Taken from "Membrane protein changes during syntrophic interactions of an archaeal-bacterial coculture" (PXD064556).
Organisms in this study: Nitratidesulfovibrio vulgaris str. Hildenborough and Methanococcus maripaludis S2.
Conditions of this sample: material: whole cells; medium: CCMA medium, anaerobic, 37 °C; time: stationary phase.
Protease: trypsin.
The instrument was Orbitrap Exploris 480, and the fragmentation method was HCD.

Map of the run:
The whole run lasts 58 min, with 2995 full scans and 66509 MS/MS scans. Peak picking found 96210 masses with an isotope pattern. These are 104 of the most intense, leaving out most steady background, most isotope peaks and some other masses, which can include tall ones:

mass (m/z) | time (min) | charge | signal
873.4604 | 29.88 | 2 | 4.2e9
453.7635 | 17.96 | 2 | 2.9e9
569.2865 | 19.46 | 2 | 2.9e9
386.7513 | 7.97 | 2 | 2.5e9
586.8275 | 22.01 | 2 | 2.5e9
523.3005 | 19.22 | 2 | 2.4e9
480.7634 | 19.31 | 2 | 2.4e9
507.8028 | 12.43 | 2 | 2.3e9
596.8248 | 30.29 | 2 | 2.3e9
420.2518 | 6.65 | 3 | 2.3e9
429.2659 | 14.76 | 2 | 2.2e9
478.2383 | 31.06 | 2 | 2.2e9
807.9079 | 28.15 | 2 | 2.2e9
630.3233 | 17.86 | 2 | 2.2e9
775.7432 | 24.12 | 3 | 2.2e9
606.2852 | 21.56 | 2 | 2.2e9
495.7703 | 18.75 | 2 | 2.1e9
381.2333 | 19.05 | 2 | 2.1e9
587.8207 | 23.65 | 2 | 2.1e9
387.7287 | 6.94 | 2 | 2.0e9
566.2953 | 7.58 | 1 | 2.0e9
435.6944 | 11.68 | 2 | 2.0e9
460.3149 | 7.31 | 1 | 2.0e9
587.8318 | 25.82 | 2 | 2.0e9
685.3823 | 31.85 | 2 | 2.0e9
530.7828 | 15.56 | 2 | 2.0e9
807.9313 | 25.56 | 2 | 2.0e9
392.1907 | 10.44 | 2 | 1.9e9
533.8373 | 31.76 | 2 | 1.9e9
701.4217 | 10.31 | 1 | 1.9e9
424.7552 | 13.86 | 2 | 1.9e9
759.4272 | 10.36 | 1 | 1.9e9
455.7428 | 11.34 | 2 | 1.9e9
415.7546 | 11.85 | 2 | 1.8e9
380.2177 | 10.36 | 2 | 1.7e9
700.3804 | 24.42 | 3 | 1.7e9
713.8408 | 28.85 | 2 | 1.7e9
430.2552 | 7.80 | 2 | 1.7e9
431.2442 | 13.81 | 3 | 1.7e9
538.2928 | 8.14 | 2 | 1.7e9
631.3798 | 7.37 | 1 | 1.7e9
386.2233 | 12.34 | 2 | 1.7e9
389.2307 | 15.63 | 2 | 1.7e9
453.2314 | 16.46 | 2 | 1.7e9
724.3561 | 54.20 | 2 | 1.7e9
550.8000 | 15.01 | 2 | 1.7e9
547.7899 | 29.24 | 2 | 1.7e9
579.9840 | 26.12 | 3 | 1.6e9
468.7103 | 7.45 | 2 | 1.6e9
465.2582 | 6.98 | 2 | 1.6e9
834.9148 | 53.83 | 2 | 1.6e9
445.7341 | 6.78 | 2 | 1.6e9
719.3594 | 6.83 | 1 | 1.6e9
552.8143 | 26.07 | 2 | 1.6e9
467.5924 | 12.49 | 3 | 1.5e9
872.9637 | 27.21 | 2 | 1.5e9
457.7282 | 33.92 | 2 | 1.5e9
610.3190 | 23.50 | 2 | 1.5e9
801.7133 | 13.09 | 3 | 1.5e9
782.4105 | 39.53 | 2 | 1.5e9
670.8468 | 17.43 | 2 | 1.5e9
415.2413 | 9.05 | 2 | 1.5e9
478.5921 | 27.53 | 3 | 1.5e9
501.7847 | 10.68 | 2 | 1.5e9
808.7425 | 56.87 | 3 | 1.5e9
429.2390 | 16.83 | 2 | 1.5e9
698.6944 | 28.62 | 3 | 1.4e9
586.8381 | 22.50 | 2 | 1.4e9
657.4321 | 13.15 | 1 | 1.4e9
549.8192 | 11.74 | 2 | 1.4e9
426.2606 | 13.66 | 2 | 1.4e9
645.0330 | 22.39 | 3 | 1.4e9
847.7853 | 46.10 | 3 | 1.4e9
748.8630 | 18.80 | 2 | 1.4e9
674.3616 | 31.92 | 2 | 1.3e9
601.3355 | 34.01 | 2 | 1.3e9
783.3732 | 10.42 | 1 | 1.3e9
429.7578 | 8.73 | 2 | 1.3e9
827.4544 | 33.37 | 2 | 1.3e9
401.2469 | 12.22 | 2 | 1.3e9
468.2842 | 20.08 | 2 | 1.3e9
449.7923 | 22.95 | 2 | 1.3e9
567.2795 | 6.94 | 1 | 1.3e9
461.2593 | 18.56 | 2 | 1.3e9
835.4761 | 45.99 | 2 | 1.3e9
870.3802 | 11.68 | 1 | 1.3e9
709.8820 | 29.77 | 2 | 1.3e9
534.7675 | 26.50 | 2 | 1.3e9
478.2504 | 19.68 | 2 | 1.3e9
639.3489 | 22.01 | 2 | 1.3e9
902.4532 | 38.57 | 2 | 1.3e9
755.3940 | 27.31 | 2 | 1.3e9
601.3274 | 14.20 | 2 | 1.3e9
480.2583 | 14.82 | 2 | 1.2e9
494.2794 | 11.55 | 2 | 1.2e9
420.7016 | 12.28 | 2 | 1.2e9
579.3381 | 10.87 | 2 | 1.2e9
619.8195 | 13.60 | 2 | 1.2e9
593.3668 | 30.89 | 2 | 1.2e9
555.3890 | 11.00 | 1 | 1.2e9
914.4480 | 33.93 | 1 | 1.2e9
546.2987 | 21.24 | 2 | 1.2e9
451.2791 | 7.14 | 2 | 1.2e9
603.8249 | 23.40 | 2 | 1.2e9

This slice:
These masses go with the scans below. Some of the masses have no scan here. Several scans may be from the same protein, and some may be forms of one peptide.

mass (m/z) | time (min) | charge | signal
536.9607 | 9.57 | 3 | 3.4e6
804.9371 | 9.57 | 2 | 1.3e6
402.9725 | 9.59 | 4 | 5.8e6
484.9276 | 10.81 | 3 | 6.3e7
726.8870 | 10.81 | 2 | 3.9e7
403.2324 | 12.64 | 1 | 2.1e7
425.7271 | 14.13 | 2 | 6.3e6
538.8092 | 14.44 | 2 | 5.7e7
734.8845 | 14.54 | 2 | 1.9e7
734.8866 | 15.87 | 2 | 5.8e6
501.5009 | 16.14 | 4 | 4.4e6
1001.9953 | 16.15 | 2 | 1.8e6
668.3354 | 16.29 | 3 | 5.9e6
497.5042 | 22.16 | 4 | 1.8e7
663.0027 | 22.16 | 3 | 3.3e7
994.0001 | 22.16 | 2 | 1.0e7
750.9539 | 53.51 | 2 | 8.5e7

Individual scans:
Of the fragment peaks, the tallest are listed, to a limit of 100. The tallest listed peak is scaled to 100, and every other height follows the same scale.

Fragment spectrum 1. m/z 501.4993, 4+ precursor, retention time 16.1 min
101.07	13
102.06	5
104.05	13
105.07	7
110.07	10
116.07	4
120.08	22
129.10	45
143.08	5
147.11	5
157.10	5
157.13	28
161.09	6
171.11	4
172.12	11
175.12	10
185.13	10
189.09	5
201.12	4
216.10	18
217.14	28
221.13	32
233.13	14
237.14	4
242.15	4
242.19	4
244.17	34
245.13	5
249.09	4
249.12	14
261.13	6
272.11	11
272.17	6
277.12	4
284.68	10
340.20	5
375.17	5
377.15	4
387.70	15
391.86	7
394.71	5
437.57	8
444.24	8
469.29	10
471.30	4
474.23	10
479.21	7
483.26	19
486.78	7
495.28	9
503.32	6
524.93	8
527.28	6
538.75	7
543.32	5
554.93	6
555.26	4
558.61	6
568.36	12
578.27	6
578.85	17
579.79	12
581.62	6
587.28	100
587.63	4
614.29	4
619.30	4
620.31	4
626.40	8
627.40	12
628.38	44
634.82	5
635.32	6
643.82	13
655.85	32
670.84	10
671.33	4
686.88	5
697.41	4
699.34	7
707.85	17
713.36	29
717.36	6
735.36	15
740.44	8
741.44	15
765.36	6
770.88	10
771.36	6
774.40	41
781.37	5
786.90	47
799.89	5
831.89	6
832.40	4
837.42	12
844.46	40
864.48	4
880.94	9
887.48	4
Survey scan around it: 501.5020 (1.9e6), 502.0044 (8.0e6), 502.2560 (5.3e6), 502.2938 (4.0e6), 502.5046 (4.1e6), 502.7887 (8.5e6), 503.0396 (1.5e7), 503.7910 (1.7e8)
Putative peptide: ALGVTM[Oxidation]QLPEGDRHGYSR
How sure: fairly confident
Also possible: -
Assignments:
175.12,y1
619.30,y5
474.23,y8 2+
538.75,y9 2+
587.28,y10 2+
391.86,y10 3+
643.82,y11 2+
707.85,y12 2+
781.37,y13 2+
831.89,y14 2+
554.93,y14 3+
185.13,b2
242.15,b3
717.36,b7
578.27,y10-H2O 2+
634.82,y11-H2O 2+
699.34,y12-NH3 2+
799.89,y14-CH4SO 2+
157.13,a2
377.15,int TM[Oxidation]Q
555.26,int PEGDR
101.07,imm. Q
102.06,imm. E
104.05,imm. M
110.07,imm. H
635.32,y11-H2O 2+ 13C

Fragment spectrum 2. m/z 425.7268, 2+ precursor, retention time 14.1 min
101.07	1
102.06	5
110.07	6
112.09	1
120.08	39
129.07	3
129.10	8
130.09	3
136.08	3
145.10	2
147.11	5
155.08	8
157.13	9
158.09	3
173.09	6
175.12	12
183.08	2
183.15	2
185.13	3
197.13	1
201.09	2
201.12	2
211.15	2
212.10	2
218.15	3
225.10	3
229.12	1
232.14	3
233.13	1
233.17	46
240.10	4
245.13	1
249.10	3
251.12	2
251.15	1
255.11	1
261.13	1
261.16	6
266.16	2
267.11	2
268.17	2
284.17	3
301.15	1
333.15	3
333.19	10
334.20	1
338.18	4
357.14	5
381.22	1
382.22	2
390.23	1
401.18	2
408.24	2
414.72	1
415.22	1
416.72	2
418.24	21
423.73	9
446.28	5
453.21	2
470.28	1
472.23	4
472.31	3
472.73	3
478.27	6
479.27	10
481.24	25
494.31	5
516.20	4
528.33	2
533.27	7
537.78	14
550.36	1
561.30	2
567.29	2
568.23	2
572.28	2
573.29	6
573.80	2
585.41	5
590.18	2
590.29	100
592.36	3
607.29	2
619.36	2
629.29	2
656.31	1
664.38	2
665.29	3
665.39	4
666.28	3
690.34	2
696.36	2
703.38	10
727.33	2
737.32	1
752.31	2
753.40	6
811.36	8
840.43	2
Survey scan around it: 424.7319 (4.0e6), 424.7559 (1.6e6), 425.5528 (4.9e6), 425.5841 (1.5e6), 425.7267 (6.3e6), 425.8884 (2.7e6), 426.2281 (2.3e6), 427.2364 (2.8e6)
Putative peptide: PGSDPIHK
How sure: tentative
Also possible: -
Assignments:
147.11,y1
284.17,y2
494.31,y4
696.36,y6
753.40,y7
155.08,b2
357.14,b4
567.29,b6
129.10,y1-H2O
130.09,y1-NH3
266.16,y2-H2O
416.72,precursor-H2O 2+
110.07,imm. H

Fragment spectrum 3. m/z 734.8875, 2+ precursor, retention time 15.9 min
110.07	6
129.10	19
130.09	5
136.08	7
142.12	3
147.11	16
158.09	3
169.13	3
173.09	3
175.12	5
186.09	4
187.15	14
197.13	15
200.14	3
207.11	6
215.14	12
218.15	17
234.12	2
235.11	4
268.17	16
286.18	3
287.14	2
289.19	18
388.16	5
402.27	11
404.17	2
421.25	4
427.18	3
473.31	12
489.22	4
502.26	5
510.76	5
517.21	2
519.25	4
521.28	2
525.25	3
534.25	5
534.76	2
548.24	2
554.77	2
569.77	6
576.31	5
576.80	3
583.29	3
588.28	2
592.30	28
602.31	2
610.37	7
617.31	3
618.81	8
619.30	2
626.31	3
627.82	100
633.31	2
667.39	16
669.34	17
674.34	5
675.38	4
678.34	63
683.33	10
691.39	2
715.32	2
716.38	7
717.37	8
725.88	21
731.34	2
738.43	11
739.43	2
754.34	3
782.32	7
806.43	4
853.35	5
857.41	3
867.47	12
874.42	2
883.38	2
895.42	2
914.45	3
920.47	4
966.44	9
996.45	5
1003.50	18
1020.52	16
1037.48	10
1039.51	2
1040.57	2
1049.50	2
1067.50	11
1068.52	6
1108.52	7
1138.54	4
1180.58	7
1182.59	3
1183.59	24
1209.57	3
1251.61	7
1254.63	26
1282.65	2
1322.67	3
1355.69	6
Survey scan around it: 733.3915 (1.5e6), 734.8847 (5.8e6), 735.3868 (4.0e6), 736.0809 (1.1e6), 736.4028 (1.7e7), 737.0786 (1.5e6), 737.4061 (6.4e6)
Putative peptide: ITAYH[Oxidation]EAGHALAAK
How sure: fairly confident
Also possible: -
Assignments:
147.11,y1
218.15,y2
289.19,y3
402.27,y4
473.31,y5
610.37,y6
667.39,y7
738.43,y8
867.47,y9
1020.52,y10
510.76,y10 2+
1183.59,y11
592.30,y11 2+
1254.63,y12
627.82,y12 2+
1355.69,y13
678.34,y13 2+
215.14,b2
286.18,b3
731.34,b6
996.45,b9
1067.50,b10
534.25,b10 2+
1180.58,b11
1251.61,b12
626.31,b12 2+
1322.67,b13
129.10,y1-H2O
130.09,y1-NH3
200.14,y2-H2O
1003.50,y10-NH3
502.26,y10-NH3 2+
583.29,y11-H2O 2+
618.81,y12-H2O 2+
619.30,y12-NH3 2+
669.34,y13-H2O 2+
197.13,b2-H2O
268.17,b3-H2O
1049.50,b10-H2O
525.25,b10-H2O 2+
617.31,b12-H2O 2+
187.15,a2
725.88,precursor-H2O 2+
173.09,int TA
207.11,int AY-CO
235.11,int AY
388.16,int AYH[Oxidation]
489.22,int TAYH[Oxidation]
517.21,int AYH[Oxidation]E
110.07,imm. H
136.08,imm. Y

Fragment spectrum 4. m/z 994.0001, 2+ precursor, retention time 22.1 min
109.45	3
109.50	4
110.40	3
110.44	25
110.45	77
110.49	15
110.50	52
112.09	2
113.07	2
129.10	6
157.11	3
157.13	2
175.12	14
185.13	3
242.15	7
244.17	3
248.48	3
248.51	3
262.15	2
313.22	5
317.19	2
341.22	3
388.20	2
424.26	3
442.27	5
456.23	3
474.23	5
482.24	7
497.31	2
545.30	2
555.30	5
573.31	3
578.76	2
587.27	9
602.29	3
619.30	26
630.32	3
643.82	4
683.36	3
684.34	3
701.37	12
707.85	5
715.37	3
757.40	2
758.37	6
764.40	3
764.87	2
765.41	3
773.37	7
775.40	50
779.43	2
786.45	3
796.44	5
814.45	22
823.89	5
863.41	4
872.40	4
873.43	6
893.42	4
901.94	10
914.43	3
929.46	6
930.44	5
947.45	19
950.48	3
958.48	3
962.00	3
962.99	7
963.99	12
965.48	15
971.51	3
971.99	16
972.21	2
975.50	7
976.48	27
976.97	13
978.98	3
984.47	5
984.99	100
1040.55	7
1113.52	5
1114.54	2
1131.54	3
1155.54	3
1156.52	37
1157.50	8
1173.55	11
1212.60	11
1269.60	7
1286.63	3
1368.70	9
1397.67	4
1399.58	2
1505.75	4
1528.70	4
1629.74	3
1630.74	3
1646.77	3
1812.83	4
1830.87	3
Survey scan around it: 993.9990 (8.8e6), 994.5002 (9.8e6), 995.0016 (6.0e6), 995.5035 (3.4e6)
Against scan 1, this peptide measures about 15.98 Da lighter. Shared peaks include scan 1's b2, b3, y1, y5, y10 2+, y11 2+ and y12 2+. Moved by the same mass, divided by the ion's charge: scan 1's b7 to 701.37, y13 2+ to 773.37, y14 2+ to 823.89.
Putative peptide: ALGVTMQLPEGDRHGYSR
How sure: confident
Also possible: -
Assignments:
175.12,y1
262.15,y2
482.24,y4
619.30,y5
775.40,y6
947.45,y8
1173.55,y10
587.27,y10 2+
1286.63,y11
643.82,y11 2+
707.85,y12 2+
773.37,y13 2+
1646.77,y14
823.89,y14 2+
873.43,y15 2+
901.94,y16 2+
958.48,y17 2+
185.13,b2
242.15,b3
341.22,b4
442.27,b5
573.31,b6
701.37,b7
814.45,b8
1040.55,b10
1212.60,b12
1368.70,b13
1505.75,b14
157.11,y1-H2O
757.40,y6-H2O
758.37,y6-NH3
1155.54,y10-H2O
1156.52,y10-NH3
578.76,y10-NH3 2+
1269.60,y11-NH3
1397.67,y12-NH3
1528.70,y13-NH3
1629.74,y14-NH3
893.42,y16-NH3 2+
424.26,b5-H2O
555.30,b6-H2O
683.36,b7-H2O
684.34,b7-NH3
796.44,b8-H2O
157.13,a2
313.22,a4
786.45,a8
984.99,precursor-H2O 2+
112.09,imm. R-NH3
1630.74,y14-NH3 13C

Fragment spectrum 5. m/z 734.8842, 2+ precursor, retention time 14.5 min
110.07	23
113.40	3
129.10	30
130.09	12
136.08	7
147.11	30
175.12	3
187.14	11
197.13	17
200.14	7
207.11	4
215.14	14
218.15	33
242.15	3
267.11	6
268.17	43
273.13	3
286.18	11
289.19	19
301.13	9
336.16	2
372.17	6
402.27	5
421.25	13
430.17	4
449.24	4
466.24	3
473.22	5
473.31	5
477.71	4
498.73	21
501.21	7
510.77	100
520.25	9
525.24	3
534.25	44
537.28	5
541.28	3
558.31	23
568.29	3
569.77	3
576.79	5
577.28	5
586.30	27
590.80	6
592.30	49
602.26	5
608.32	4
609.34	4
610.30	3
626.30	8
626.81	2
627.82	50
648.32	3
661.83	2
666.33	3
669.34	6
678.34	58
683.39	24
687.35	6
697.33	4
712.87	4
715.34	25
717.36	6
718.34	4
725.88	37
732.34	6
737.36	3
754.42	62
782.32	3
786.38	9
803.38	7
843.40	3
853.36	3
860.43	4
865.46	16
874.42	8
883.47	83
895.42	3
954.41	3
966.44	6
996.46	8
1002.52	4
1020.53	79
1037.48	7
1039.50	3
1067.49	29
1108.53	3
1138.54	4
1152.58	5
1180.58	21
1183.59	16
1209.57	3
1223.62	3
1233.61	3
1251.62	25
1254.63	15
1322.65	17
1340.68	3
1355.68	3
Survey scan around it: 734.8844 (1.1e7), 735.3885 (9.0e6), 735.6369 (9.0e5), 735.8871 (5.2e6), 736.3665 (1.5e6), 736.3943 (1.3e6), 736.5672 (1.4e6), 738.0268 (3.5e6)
The same precursor as scan 3. A modification may sit on another residue here, which would move the fragments between the two sites. Recurring here: that scan's y10, y10 2+, y11, y11 2+, y12, y12 2+, y13 and y13 2+.
Putative peptide: ITAYHEAGH[Oxidation]ALAAK
How sure: fairly confident
Also possible: -
Assignments:
147.11,y1
218.15,y2
289.19,y3
402.27,y4
473.31,y5
683.39,y7
754.42,y8
883.47,y9
1020.53,y10
510.77,y10 2+
1183.59,y11
592.30,y11 2+
1254.63,y12
627.82,y12 2+
1355.68,y13
678.34,y13 2+
215.14,b2
286.18,b3
449.24,b4
586.30,b5
715.34,b6
786.38,b7
843.40,b8
996.46,b9
498.73,b9 2+
1067.49,b10
534.25,b10 2+
1180.58,b11
590.80,b11 2+
1251.62,b12
1322.65,b13
661.83,b13 2+
129.10,y1-H2O
130.09,y1-NH3
200.14,y2-H2O
609.34,y6-NH3
865.46,y9-H2O
1002.52,y10-H2O
669.34,y13-H2O 2+
197.13,b2-H2O
268.17,b3-H2O
568.29,b5-H2O
697.33,b6-H2O
525.24,b10-H2O 2+
1233.61,b12-H2O
187.14,a2
421.25,a4
558.31,a5
687.35,a6
1039.50,a10
1152.58,a11
1223.62,a12
725.88,precursor-H2O 2+
267.11,int HE
273.13,int YH-CO
301.13,int YH
336.16,int TAY
372.17,int AYH
430.17,int YHE
473.22,int TAYH
501.21,int AYHE
110.07,imm. H
136.08,imm. Y

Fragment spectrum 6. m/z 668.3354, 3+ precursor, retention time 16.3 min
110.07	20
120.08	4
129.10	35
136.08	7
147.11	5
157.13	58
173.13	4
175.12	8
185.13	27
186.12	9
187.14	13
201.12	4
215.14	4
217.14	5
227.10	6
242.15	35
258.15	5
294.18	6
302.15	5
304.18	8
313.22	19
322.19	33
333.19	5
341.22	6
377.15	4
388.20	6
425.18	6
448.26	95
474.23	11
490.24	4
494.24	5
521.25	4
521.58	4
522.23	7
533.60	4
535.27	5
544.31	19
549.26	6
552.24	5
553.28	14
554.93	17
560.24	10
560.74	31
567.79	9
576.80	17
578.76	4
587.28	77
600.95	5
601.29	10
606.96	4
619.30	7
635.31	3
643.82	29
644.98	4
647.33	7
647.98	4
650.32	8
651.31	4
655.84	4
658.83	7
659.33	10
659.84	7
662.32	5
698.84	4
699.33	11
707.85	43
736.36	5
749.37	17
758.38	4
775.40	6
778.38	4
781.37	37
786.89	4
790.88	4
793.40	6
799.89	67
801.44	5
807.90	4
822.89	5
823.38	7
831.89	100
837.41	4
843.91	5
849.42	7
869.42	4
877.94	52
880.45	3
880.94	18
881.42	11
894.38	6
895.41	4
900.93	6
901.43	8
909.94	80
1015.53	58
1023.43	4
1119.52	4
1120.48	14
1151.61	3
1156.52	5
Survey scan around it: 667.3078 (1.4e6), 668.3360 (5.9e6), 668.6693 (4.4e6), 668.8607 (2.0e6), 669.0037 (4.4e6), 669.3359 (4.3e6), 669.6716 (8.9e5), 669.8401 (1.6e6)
Same neutral mass as scan 1, at another charge and at about the same time. The peaks in common include that scan's y1, y5, y8 2+, y10 2+, y11 2+, y12 2+, y13 2+ and y14 2+.
Putative peptide: ALGVTM[Oxidation]QLPEGDRHGYSR
How sure: confident
Also possible: -
Assignments:
175.12,y1
619.30,y5
775.40,y6
388.20,y6 2+
474.23,y8 2+
587.28,y10 2+
643.82,y11 2+
707.85,y12 2+
781.37,y13 2+
831.89,y14 2+
881.42,y15 2+
909.94,y16 2+
606.96,y16 3+
185.13,b2
242.15,b3
341.22,b4
601.29,y5-H2O
758.38,y6-NH3
1156.52,y10-NH3
578.76,y10-NH3 2+
635.31,y11-NH3 2+
698.84,y12-H2O 2+
699.33,y12-NH3 2+
749.37,y13-CH4SO 2+
799.89,y14-CH4SO 2+
822.89,y14-H2O 2+
823.38,y14-NH3 2+
849.42,y15-CH4SO 2+
877.94,y16-CH4SO 2+
900.93,y16-H2O 2+
901.43,y16-NH3 2+
157.13,a2
313.22,a4
173.13,int VT-CO
201.12,int VT
227.10,int PE
258.15,int GVT
377.15,int TM[Oxidation]Q
490.24,int TM[Oxidation]QL
110.07,imm. H
136.08,imm. Y

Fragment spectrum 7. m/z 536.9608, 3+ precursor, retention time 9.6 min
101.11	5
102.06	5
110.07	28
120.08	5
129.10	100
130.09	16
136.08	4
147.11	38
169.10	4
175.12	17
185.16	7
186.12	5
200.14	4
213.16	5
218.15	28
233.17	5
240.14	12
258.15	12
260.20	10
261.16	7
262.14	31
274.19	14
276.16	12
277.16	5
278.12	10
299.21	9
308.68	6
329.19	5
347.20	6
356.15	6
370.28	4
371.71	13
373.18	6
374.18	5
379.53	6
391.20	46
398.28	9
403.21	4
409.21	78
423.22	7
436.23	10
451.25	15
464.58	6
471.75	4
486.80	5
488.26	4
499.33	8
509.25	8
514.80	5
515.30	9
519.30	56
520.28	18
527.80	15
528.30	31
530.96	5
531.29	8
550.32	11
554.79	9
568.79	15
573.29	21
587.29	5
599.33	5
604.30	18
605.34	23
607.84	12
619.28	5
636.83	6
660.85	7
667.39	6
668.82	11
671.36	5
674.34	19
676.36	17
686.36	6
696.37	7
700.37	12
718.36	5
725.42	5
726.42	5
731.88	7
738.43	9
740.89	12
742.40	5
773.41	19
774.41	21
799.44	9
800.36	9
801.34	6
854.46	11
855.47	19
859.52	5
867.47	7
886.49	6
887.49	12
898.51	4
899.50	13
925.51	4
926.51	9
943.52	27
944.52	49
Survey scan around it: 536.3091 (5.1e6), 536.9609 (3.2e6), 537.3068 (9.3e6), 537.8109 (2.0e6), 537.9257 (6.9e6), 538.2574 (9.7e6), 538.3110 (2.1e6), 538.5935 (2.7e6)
Compared with scan 3, the neutral mass is about 140.10 Da heavier. The peaks in common include that scan's y1, y2, y7, y8 and y9. Shifted by that mass, divided by the ion's charge: that scan's b10 2+ to 604.30 (b11 2+ here), b12 2+ to 696.37 (b13 2+ here).
Putative peptide: RITAYHEAGHALAAK
How sure: confident
Also possible: -
Assignments:
147.11,y1
218.15,y2
667.39,y7
738.43,y8
867.47,y9
186.12,b3 2+
605.34,b5
742.40,b6
371.71,b6 2+
436.23,b7 2+
471.75,b8 2+
568.79,b10 2+
604.30,b11 2+
660.85,b12 2+
696.37,b13 2+
731.88,b14 2+
129.10,y1-H2O
130.09,y1-NH3
200.14,y2-H2O
530.96,precursor-H2O 3+
531.29,precursor-NH3 3+
101.11,imm. K
102.06,imm. E
110.07,imm. H
136.08,imm. Y
Likely interfering peptide: KGIVTPEEAK [z=2] - b3 299.21, y3 347.20, b4 398.28, b5 499.33, y5 573.29, y6 674.34, b7 725.42, y7 773.41, b8 854.46, y8 886.49, b9 925.51, y9 943.52

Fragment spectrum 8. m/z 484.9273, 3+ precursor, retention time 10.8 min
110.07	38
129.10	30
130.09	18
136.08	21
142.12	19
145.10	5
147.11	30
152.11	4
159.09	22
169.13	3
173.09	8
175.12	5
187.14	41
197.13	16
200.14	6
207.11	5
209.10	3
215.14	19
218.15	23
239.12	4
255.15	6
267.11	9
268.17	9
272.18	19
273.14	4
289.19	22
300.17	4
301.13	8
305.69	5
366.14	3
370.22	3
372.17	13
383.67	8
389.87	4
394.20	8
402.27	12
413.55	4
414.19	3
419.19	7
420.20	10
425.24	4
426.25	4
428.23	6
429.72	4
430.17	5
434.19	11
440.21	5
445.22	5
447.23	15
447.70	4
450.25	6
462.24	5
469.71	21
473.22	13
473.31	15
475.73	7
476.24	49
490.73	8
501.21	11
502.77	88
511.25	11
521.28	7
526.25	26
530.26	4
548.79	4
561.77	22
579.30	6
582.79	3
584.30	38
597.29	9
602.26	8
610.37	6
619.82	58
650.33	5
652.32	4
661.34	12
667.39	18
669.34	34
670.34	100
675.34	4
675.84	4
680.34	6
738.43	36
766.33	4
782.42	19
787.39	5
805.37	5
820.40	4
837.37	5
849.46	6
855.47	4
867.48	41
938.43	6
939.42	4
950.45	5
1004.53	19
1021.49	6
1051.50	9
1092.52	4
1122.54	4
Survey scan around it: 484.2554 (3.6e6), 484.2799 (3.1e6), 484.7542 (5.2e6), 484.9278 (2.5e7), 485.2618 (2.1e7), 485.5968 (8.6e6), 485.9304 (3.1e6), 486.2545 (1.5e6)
Against scan 5, this peptide measures about 15.99 Da lighter. Recurring here: that scan's b2, y1, y2, y3, y4 and y5. Moved by the same mass, divided by the ion's charge: that scan's b9 2+ to 490.73, b10 to 1051.50, b10 2+ to 526.25, b11 2+ to 582.79, y7 to 667.39.
Putative peptide: ITAYHEAGHALAAK
How sure: confident
Also possible: -
Assignments:
147.11,y1
218.15,y2
289.19,y3
145.10,y3 2+
402.27,y4
473.31,y5
610.37,y6
305.69,y6 2+
667.39,y7
738.43,y8
867.48,y9
1004.53,y10
502.77,y10 2+
584.30,y11 2+
389.87,y11 3+
619.82,y12 2+
413.55,y12 3+
670.34,y13 2+
447.23,y13 3+
215.14,b2
490.73,b9 2+
1051.50,b10
526.25,b10 2+
582.79,b11 2+
129.10,y1-H2O
130.09,y1-NH3
849.46,y9-H2O
425.24,y9-H2O 2+
661.34,y13-H2O 2+
197.13,b2-H2O
268.17,b3-H2O
187.14,a2
173.09,int TA
209.10,int HA
239.12,int HE-CO
267.11,int HE
273.14,int YH-CO
301.13,int YH
372.17,int AYH
430.17,int YHE
473.22,int TAYH
501.21,int AYHE
110.07,imm. H
136.08,imm. Y

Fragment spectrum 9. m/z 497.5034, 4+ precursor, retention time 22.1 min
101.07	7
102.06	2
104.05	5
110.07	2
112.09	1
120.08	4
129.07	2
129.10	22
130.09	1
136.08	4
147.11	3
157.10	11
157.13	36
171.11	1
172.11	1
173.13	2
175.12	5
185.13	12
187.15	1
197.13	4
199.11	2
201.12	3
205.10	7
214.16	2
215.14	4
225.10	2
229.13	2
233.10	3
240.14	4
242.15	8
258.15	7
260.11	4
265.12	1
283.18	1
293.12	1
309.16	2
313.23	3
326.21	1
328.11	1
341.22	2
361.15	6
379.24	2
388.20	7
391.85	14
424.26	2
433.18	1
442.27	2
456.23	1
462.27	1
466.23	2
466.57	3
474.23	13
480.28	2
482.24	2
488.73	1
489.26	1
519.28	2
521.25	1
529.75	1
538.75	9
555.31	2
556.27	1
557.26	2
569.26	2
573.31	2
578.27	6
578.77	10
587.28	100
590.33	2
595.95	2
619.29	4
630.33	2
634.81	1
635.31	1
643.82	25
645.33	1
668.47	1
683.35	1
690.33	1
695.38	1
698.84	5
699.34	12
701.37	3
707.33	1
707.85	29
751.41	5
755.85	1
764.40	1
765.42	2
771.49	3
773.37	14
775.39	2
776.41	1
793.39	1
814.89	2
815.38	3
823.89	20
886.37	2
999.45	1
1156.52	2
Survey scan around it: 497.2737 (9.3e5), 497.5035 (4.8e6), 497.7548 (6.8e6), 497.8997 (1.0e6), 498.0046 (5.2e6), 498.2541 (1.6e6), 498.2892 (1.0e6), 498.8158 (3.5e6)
The same neutral mass as scan 4, in a different charge state and at about the same time. Recurring here: that scan's y4, y5, y6, y10 2+, y11 2+, y12 2+, y13 2+ and y14 2+.
Putative peptide: ALGVTMQLPEGDRHGYSR
How sure: confident
Also possible: -
Assignments:
175.12,y1
482.24,y4
619.29,y5
775.39,y6
388.20,y6 2+
474.23,y8 2+
538.75,y9 2+
587.28,y10 2+
391.85,y10 3+
643.82,y11 2+
707.85,y12 2+
773.37,y13 2+
823.89,y14 2+
185.13,b2
242.15,b3
341.22,b4
442.27,b5
573.31,b6
701.37,b7
529.75,y9-H2O 2+
1156.52,y10-NH3
578.27,y10-H2O 2+
578.77,y10-NH3 2+
634.81,y11-H2O 2+
635.31,y11-NH3 2+
698.84,y12-H2O 2+
699.34,y12-NH3 2+
814.89,y14-H2O 2+
815.38,y14-NH3 2+
424.26,b5-H2O
683.35,b7-H2O
157.13,a2
214.16,a3
313.23,a4
129.10,int GV-CO
157.10,int GV
171.11,int LG
173.13,int VT-CO
201.12,int VT
205.10,int TM-CO
233.10,int TM
240.14,int GVT-H2O
258.15,int GVT
260.11,int MQ
361.15,int TMQ
101.07,imm. Q
102.06,imm. E
104.05,imm. M
110.07,imm. H
112.09,imm. R-NH3
136.08,imm. Y

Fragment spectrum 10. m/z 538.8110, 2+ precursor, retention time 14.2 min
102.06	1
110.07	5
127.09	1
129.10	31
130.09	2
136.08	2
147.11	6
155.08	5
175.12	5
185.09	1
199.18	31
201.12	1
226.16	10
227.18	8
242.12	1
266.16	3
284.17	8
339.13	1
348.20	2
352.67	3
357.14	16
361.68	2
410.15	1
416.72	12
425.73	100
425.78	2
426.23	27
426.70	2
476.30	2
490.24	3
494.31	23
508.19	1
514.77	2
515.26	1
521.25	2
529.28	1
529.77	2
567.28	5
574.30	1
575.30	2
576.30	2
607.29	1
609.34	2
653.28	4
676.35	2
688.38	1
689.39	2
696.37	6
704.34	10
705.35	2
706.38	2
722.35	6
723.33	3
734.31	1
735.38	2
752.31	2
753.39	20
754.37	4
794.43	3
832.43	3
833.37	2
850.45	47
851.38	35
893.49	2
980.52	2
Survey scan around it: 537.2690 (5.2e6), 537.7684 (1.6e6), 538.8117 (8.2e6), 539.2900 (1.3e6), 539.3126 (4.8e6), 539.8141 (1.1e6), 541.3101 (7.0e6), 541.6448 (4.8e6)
Putative peptide: LIPGSDPIHK
How sure: confident
Also possible: -
Assignments:
147.11,y1
284.17,y2
494.31,y4
609.34,y5
696.37,y6
753.39,y7
850.45,y8
425.73,y8 2+
227.18,b2
129.10,y1-H2O
130.09,y1-NH3
266.16,y2-H2O
476.30,y4-H2O
735.38,y7-H2O
832.43,y8-H2O
416.72,y8-H2O 2+
199.18,a2
127.09,int PG-CO
155.08,int PG
242.12,int PGS
348.20,int PIH
357.14,int PGSD
567.28,int PGSDPI
110.07,imm. H

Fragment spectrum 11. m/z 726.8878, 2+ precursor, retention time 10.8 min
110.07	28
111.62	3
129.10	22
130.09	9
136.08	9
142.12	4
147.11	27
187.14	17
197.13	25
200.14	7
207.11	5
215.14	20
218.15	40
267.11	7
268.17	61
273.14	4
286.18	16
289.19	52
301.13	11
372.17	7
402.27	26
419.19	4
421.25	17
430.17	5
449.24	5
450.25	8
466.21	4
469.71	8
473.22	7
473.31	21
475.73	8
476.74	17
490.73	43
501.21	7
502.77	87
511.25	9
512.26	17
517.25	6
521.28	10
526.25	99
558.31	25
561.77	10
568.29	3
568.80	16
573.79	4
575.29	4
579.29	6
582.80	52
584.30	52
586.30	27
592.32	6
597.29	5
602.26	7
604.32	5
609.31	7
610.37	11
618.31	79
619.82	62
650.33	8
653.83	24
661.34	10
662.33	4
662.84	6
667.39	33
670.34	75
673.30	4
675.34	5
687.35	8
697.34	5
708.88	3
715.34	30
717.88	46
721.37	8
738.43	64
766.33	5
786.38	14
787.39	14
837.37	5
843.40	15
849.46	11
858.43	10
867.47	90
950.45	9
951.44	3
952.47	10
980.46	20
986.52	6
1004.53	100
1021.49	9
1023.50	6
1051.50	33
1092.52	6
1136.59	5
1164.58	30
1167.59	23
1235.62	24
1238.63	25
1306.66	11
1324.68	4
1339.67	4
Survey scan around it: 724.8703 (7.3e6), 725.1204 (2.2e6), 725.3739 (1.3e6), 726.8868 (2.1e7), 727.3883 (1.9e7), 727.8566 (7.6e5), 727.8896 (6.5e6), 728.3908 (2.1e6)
The same neutral mass as scan 8, at another charge and at about the same time. The peaks in common include scan 8's y7, y8, y9, y10, y10 2+, y11 2+, y12 2+ and y13 2+.
Putative peptide: ITAYHEAGHALAAK
How sure: confident
Also possible: -
Assignments:
147.11,y1
218.15,y2
289.19,y3
402.27,y4
473.31,y5
610.37,y6
667.39,y7
738.43,y8
867.47,y9
1004.53,y10
502.77,y10 2+
1167.59,y11
584.30,y11 2+
1238.63,y12
619.82,y12 2+
1339.67,y13
670.34,y13 2+
215.14,b2
286.18,b3
449.24,b4
586.30,b5
715.34,b6
786.38,b7
843.40,b8
980.46,b9
490.73,b9 2+
1051.50,b10
526.25,b10 2+
1164.58,b11
582.80,b11 2+
1235.62,b12
618.31,b12 2+
1306.66,b13
653.83,b13 2+
129.10,y1-H2O
130.09,y1-NH3
200.14,y2-H2O
849.46,y9-H2O
986.52,y10-H2O
661.34,y13-H2O 2+
197.13,b2-H2O
268.17,b3-H2O
568.29,b5-H2O
697.34,b6-H2O
517.25,b10-H2O 2+
573.79,b11-H2O 2+
609.31,b12-H2O 2+
187.14,a2
421.25,a4
558.31,a5
687.35,a6
952.47,a9
1023.50,a10
1136.59,a11
717.88,precursor-H2O 2+
267.11,int HE
273.14,int YH-CO
301.13,int YH
372.17,int AYH
473.22,int TAYH
501.21,int AYHE
110.07,imm. H
136.08,imm. Y
787.39,b7 13C

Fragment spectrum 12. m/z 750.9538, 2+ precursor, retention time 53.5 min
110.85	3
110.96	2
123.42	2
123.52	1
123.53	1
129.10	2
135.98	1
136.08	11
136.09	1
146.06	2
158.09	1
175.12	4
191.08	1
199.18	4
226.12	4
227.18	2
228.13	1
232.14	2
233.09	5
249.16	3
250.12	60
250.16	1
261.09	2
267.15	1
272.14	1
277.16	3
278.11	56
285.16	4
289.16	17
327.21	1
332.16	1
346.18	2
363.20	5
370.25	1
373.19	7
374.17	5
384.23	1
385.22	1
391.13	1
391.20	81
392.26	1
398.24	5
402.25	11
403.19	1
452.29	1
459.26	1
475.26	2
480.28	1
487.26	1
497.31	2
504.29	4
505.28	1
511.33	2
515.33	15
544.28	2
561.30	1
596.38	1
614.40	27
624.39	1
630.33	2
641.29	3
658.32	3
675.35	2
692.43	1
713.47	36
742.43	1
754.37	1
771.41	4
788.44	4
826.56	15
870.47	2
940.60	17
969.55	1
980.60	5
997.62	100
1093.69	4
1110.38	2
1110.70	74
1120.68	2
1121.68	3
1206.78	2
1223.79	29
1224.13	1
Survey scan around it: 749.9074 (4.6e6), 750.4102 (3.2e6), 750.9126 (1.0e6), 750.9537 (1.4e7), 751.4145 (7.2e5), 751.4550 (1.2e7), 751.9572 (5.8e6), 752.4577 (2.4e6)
Putative peptide: NYLLGNLVVLLGGR
How sure: confident
Also possible: -
Assignments:
175.12,y1
232.14,y2
289.16,y3
402.25,y4
515.33,y5
614.40,y6
713.47,y7
826.56,y8
940.60,y9
997.62,y10
1110.70,y11
1223.79,y12
278.11,b2
391.20,b3
504.29,b4
561.30,b5
675.35,b6
788.44,b7
158.09,y1-NH3
272.14,y3-NH3
385.22,y4-NH3
980.60,y10-NH3
1093.69,y11-NH3
261.09,b2-NH3
373.19,b3-H2O
374.17,b3-NH3
487.26,b4-NH3
544.28,b5-NH3
658.32,b6-NH3
771.41,b7-NH3
969.55,b9-NH3
250.12,a2
363.20,a3
199.18,int LL-CO
227.18,int LL
228.13,int NL
249.16,int YL-CO
277.16,int YL
285.16,int LGN
327.21,int NLV
384.23,int GNLV
398.24,int LLGN
136.08,imm. Y

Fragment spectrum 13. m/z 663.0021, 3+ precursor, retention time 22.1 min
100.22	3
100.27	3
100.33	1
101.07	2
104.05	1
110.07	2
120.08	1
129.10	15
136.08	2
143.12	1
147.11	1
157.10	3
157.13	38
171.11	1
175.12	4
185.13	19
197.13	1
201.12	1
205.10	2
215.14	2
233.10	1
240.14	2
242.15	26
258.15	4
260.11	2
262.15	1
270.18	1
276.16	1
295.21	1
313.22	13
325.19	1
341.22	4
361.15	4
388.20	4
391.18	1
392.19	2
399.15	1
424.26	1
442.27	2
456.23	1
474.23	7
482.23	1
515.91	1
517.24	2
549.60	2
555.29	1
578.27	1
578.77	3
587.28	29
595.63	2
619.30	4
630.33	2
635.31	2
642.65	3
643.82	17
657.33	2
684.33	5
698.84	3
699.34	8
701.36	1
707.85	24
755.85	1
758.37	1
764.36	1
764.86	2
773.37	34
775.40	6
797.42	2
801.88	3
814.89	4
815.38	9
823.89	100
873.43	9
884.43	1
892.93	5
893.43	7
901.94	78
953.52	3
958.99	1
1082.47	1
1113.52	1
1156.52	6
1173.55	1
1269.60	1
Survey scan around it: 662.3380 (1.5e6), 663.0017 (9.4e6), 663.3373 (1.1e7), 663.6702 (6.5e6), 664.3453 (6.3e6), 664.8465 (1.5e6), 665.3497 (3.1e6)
Same neutral mass as scan 9, at another charge and at about the same time. Shared peaks include that scan's y6, y6 2+, y8 2+, y10 2+, y11 2+, y12 2+, y13 2+ and y14 2+.
Putative peptide: ALGVTMQLPEGDRHGYSR
How sure: confident
Also possible: -
Assignments:
175.12,y1
262.15,y2
482.23,y4
619.30,y5
775.40,y6
388.20,y6 2+
474.23,y8 2+
1173.55,y10
587.28,y10 2+
643.82,y11 2+
707.85,y12 2+
773.37,y13 2+
823.89,y14 2+
873.43,y15 2+
901.94,y16 2+
185.13,b2
242.15,b3
341.22,b4
442.27,b5
758.37,y6-NH3
1156.52,y10-NH3
578.27,y10-H2O 2+
578.77,y10-NH3 2+
1269.60,y11-NH3
635.31,y11-NH3 2+
698.84,y12-H2O 2+
699.34,y12-NH3 2+
764.36,y13-H2O 2+
764.86,y13-NH3 2+
814.89,y14-H2O 2+
815.38,y14-NH3 2+
892.93,y16-H2O 2+
893.43,y16-NH3 2+
424.26,b5-H2O
555.29,b6-H2O
157.13,a2
313.22,a4
657.33,precursor-NH3 3+
129.10,int GV-CO
143.12,int LG-CO
157.10,int GV
171.11,int LG
201.12,int VT
205.10,int TM-CO
233.10,int TM
240.14,int GVT-H2O
258.15,int GVT
260.11,int MQ
270.18,int LGV
361.15,int TMQ
399.15,int PEGD
101.07,imm. Q
104.05,imm. M
110.07,imm. H
136.08,imm. Y

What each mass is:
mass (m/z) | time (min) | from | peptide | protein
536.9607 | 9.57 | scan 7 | RITAYHEAGHALAAK | ftsH
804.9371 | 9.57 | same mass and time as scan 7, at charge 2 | RITAYHEAGHALAAK | ftsH
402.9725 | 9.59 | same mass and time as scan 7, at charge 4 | RITAYHEAGHALAAK | ftsH
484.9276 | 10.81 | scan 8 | ITAYHEAGHALAAK | ftsH
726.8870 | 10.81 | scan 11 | ITAYHEAGHALAAK | ftsH
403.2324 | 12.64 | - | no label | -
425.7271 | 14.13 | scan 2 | PGSDPIHK (only a guess) | ftsH, if the peptide is right
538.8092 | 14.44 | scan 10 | LIPGSDPIHK | ftsH
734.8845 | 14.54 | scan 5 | ITAYHEAGH[Oxidation]ALAAK | ftsH
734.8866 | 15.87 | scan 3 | ITAYH[Oxidation]EAGHALAAK | ftsH
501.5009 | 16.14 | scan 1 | ALGVTM[Oxidation]QLPEGDRHGYSR | ftsH
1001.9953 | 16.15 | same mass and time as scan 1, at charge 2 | ALGVTM[Oxidation]QLPEGDRHGYSR | ftsH
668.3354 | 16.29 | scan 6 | ALGVTM[Oxidation]QLPEGDRHGYSR | ftsH
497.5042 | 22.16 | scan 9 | ALGVTMQLPEGDRHGYSR | ftsH
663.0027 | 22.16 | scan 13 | ALGVTMQLPEGDRHGYSR | ftsH
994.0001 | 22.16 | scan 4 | ALGVTMQLPEGDRHGYSR | ftsH
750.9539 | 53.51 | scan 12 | NYLLGNLVVLLGGR | ftsH

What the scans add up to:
- Scans 1, 3, 4, 5, 6, 7, 8, 9, 10, 11, 12 and 13: 5 peptides of ATP-dependent zinc metalloprotease FtsH (ftsH, Q72CK5, Nitratidesulfovibrio vulgaris). These scans cover residues 410-434 and 443-474 of its 656 residues. Scan 2 may belong here too.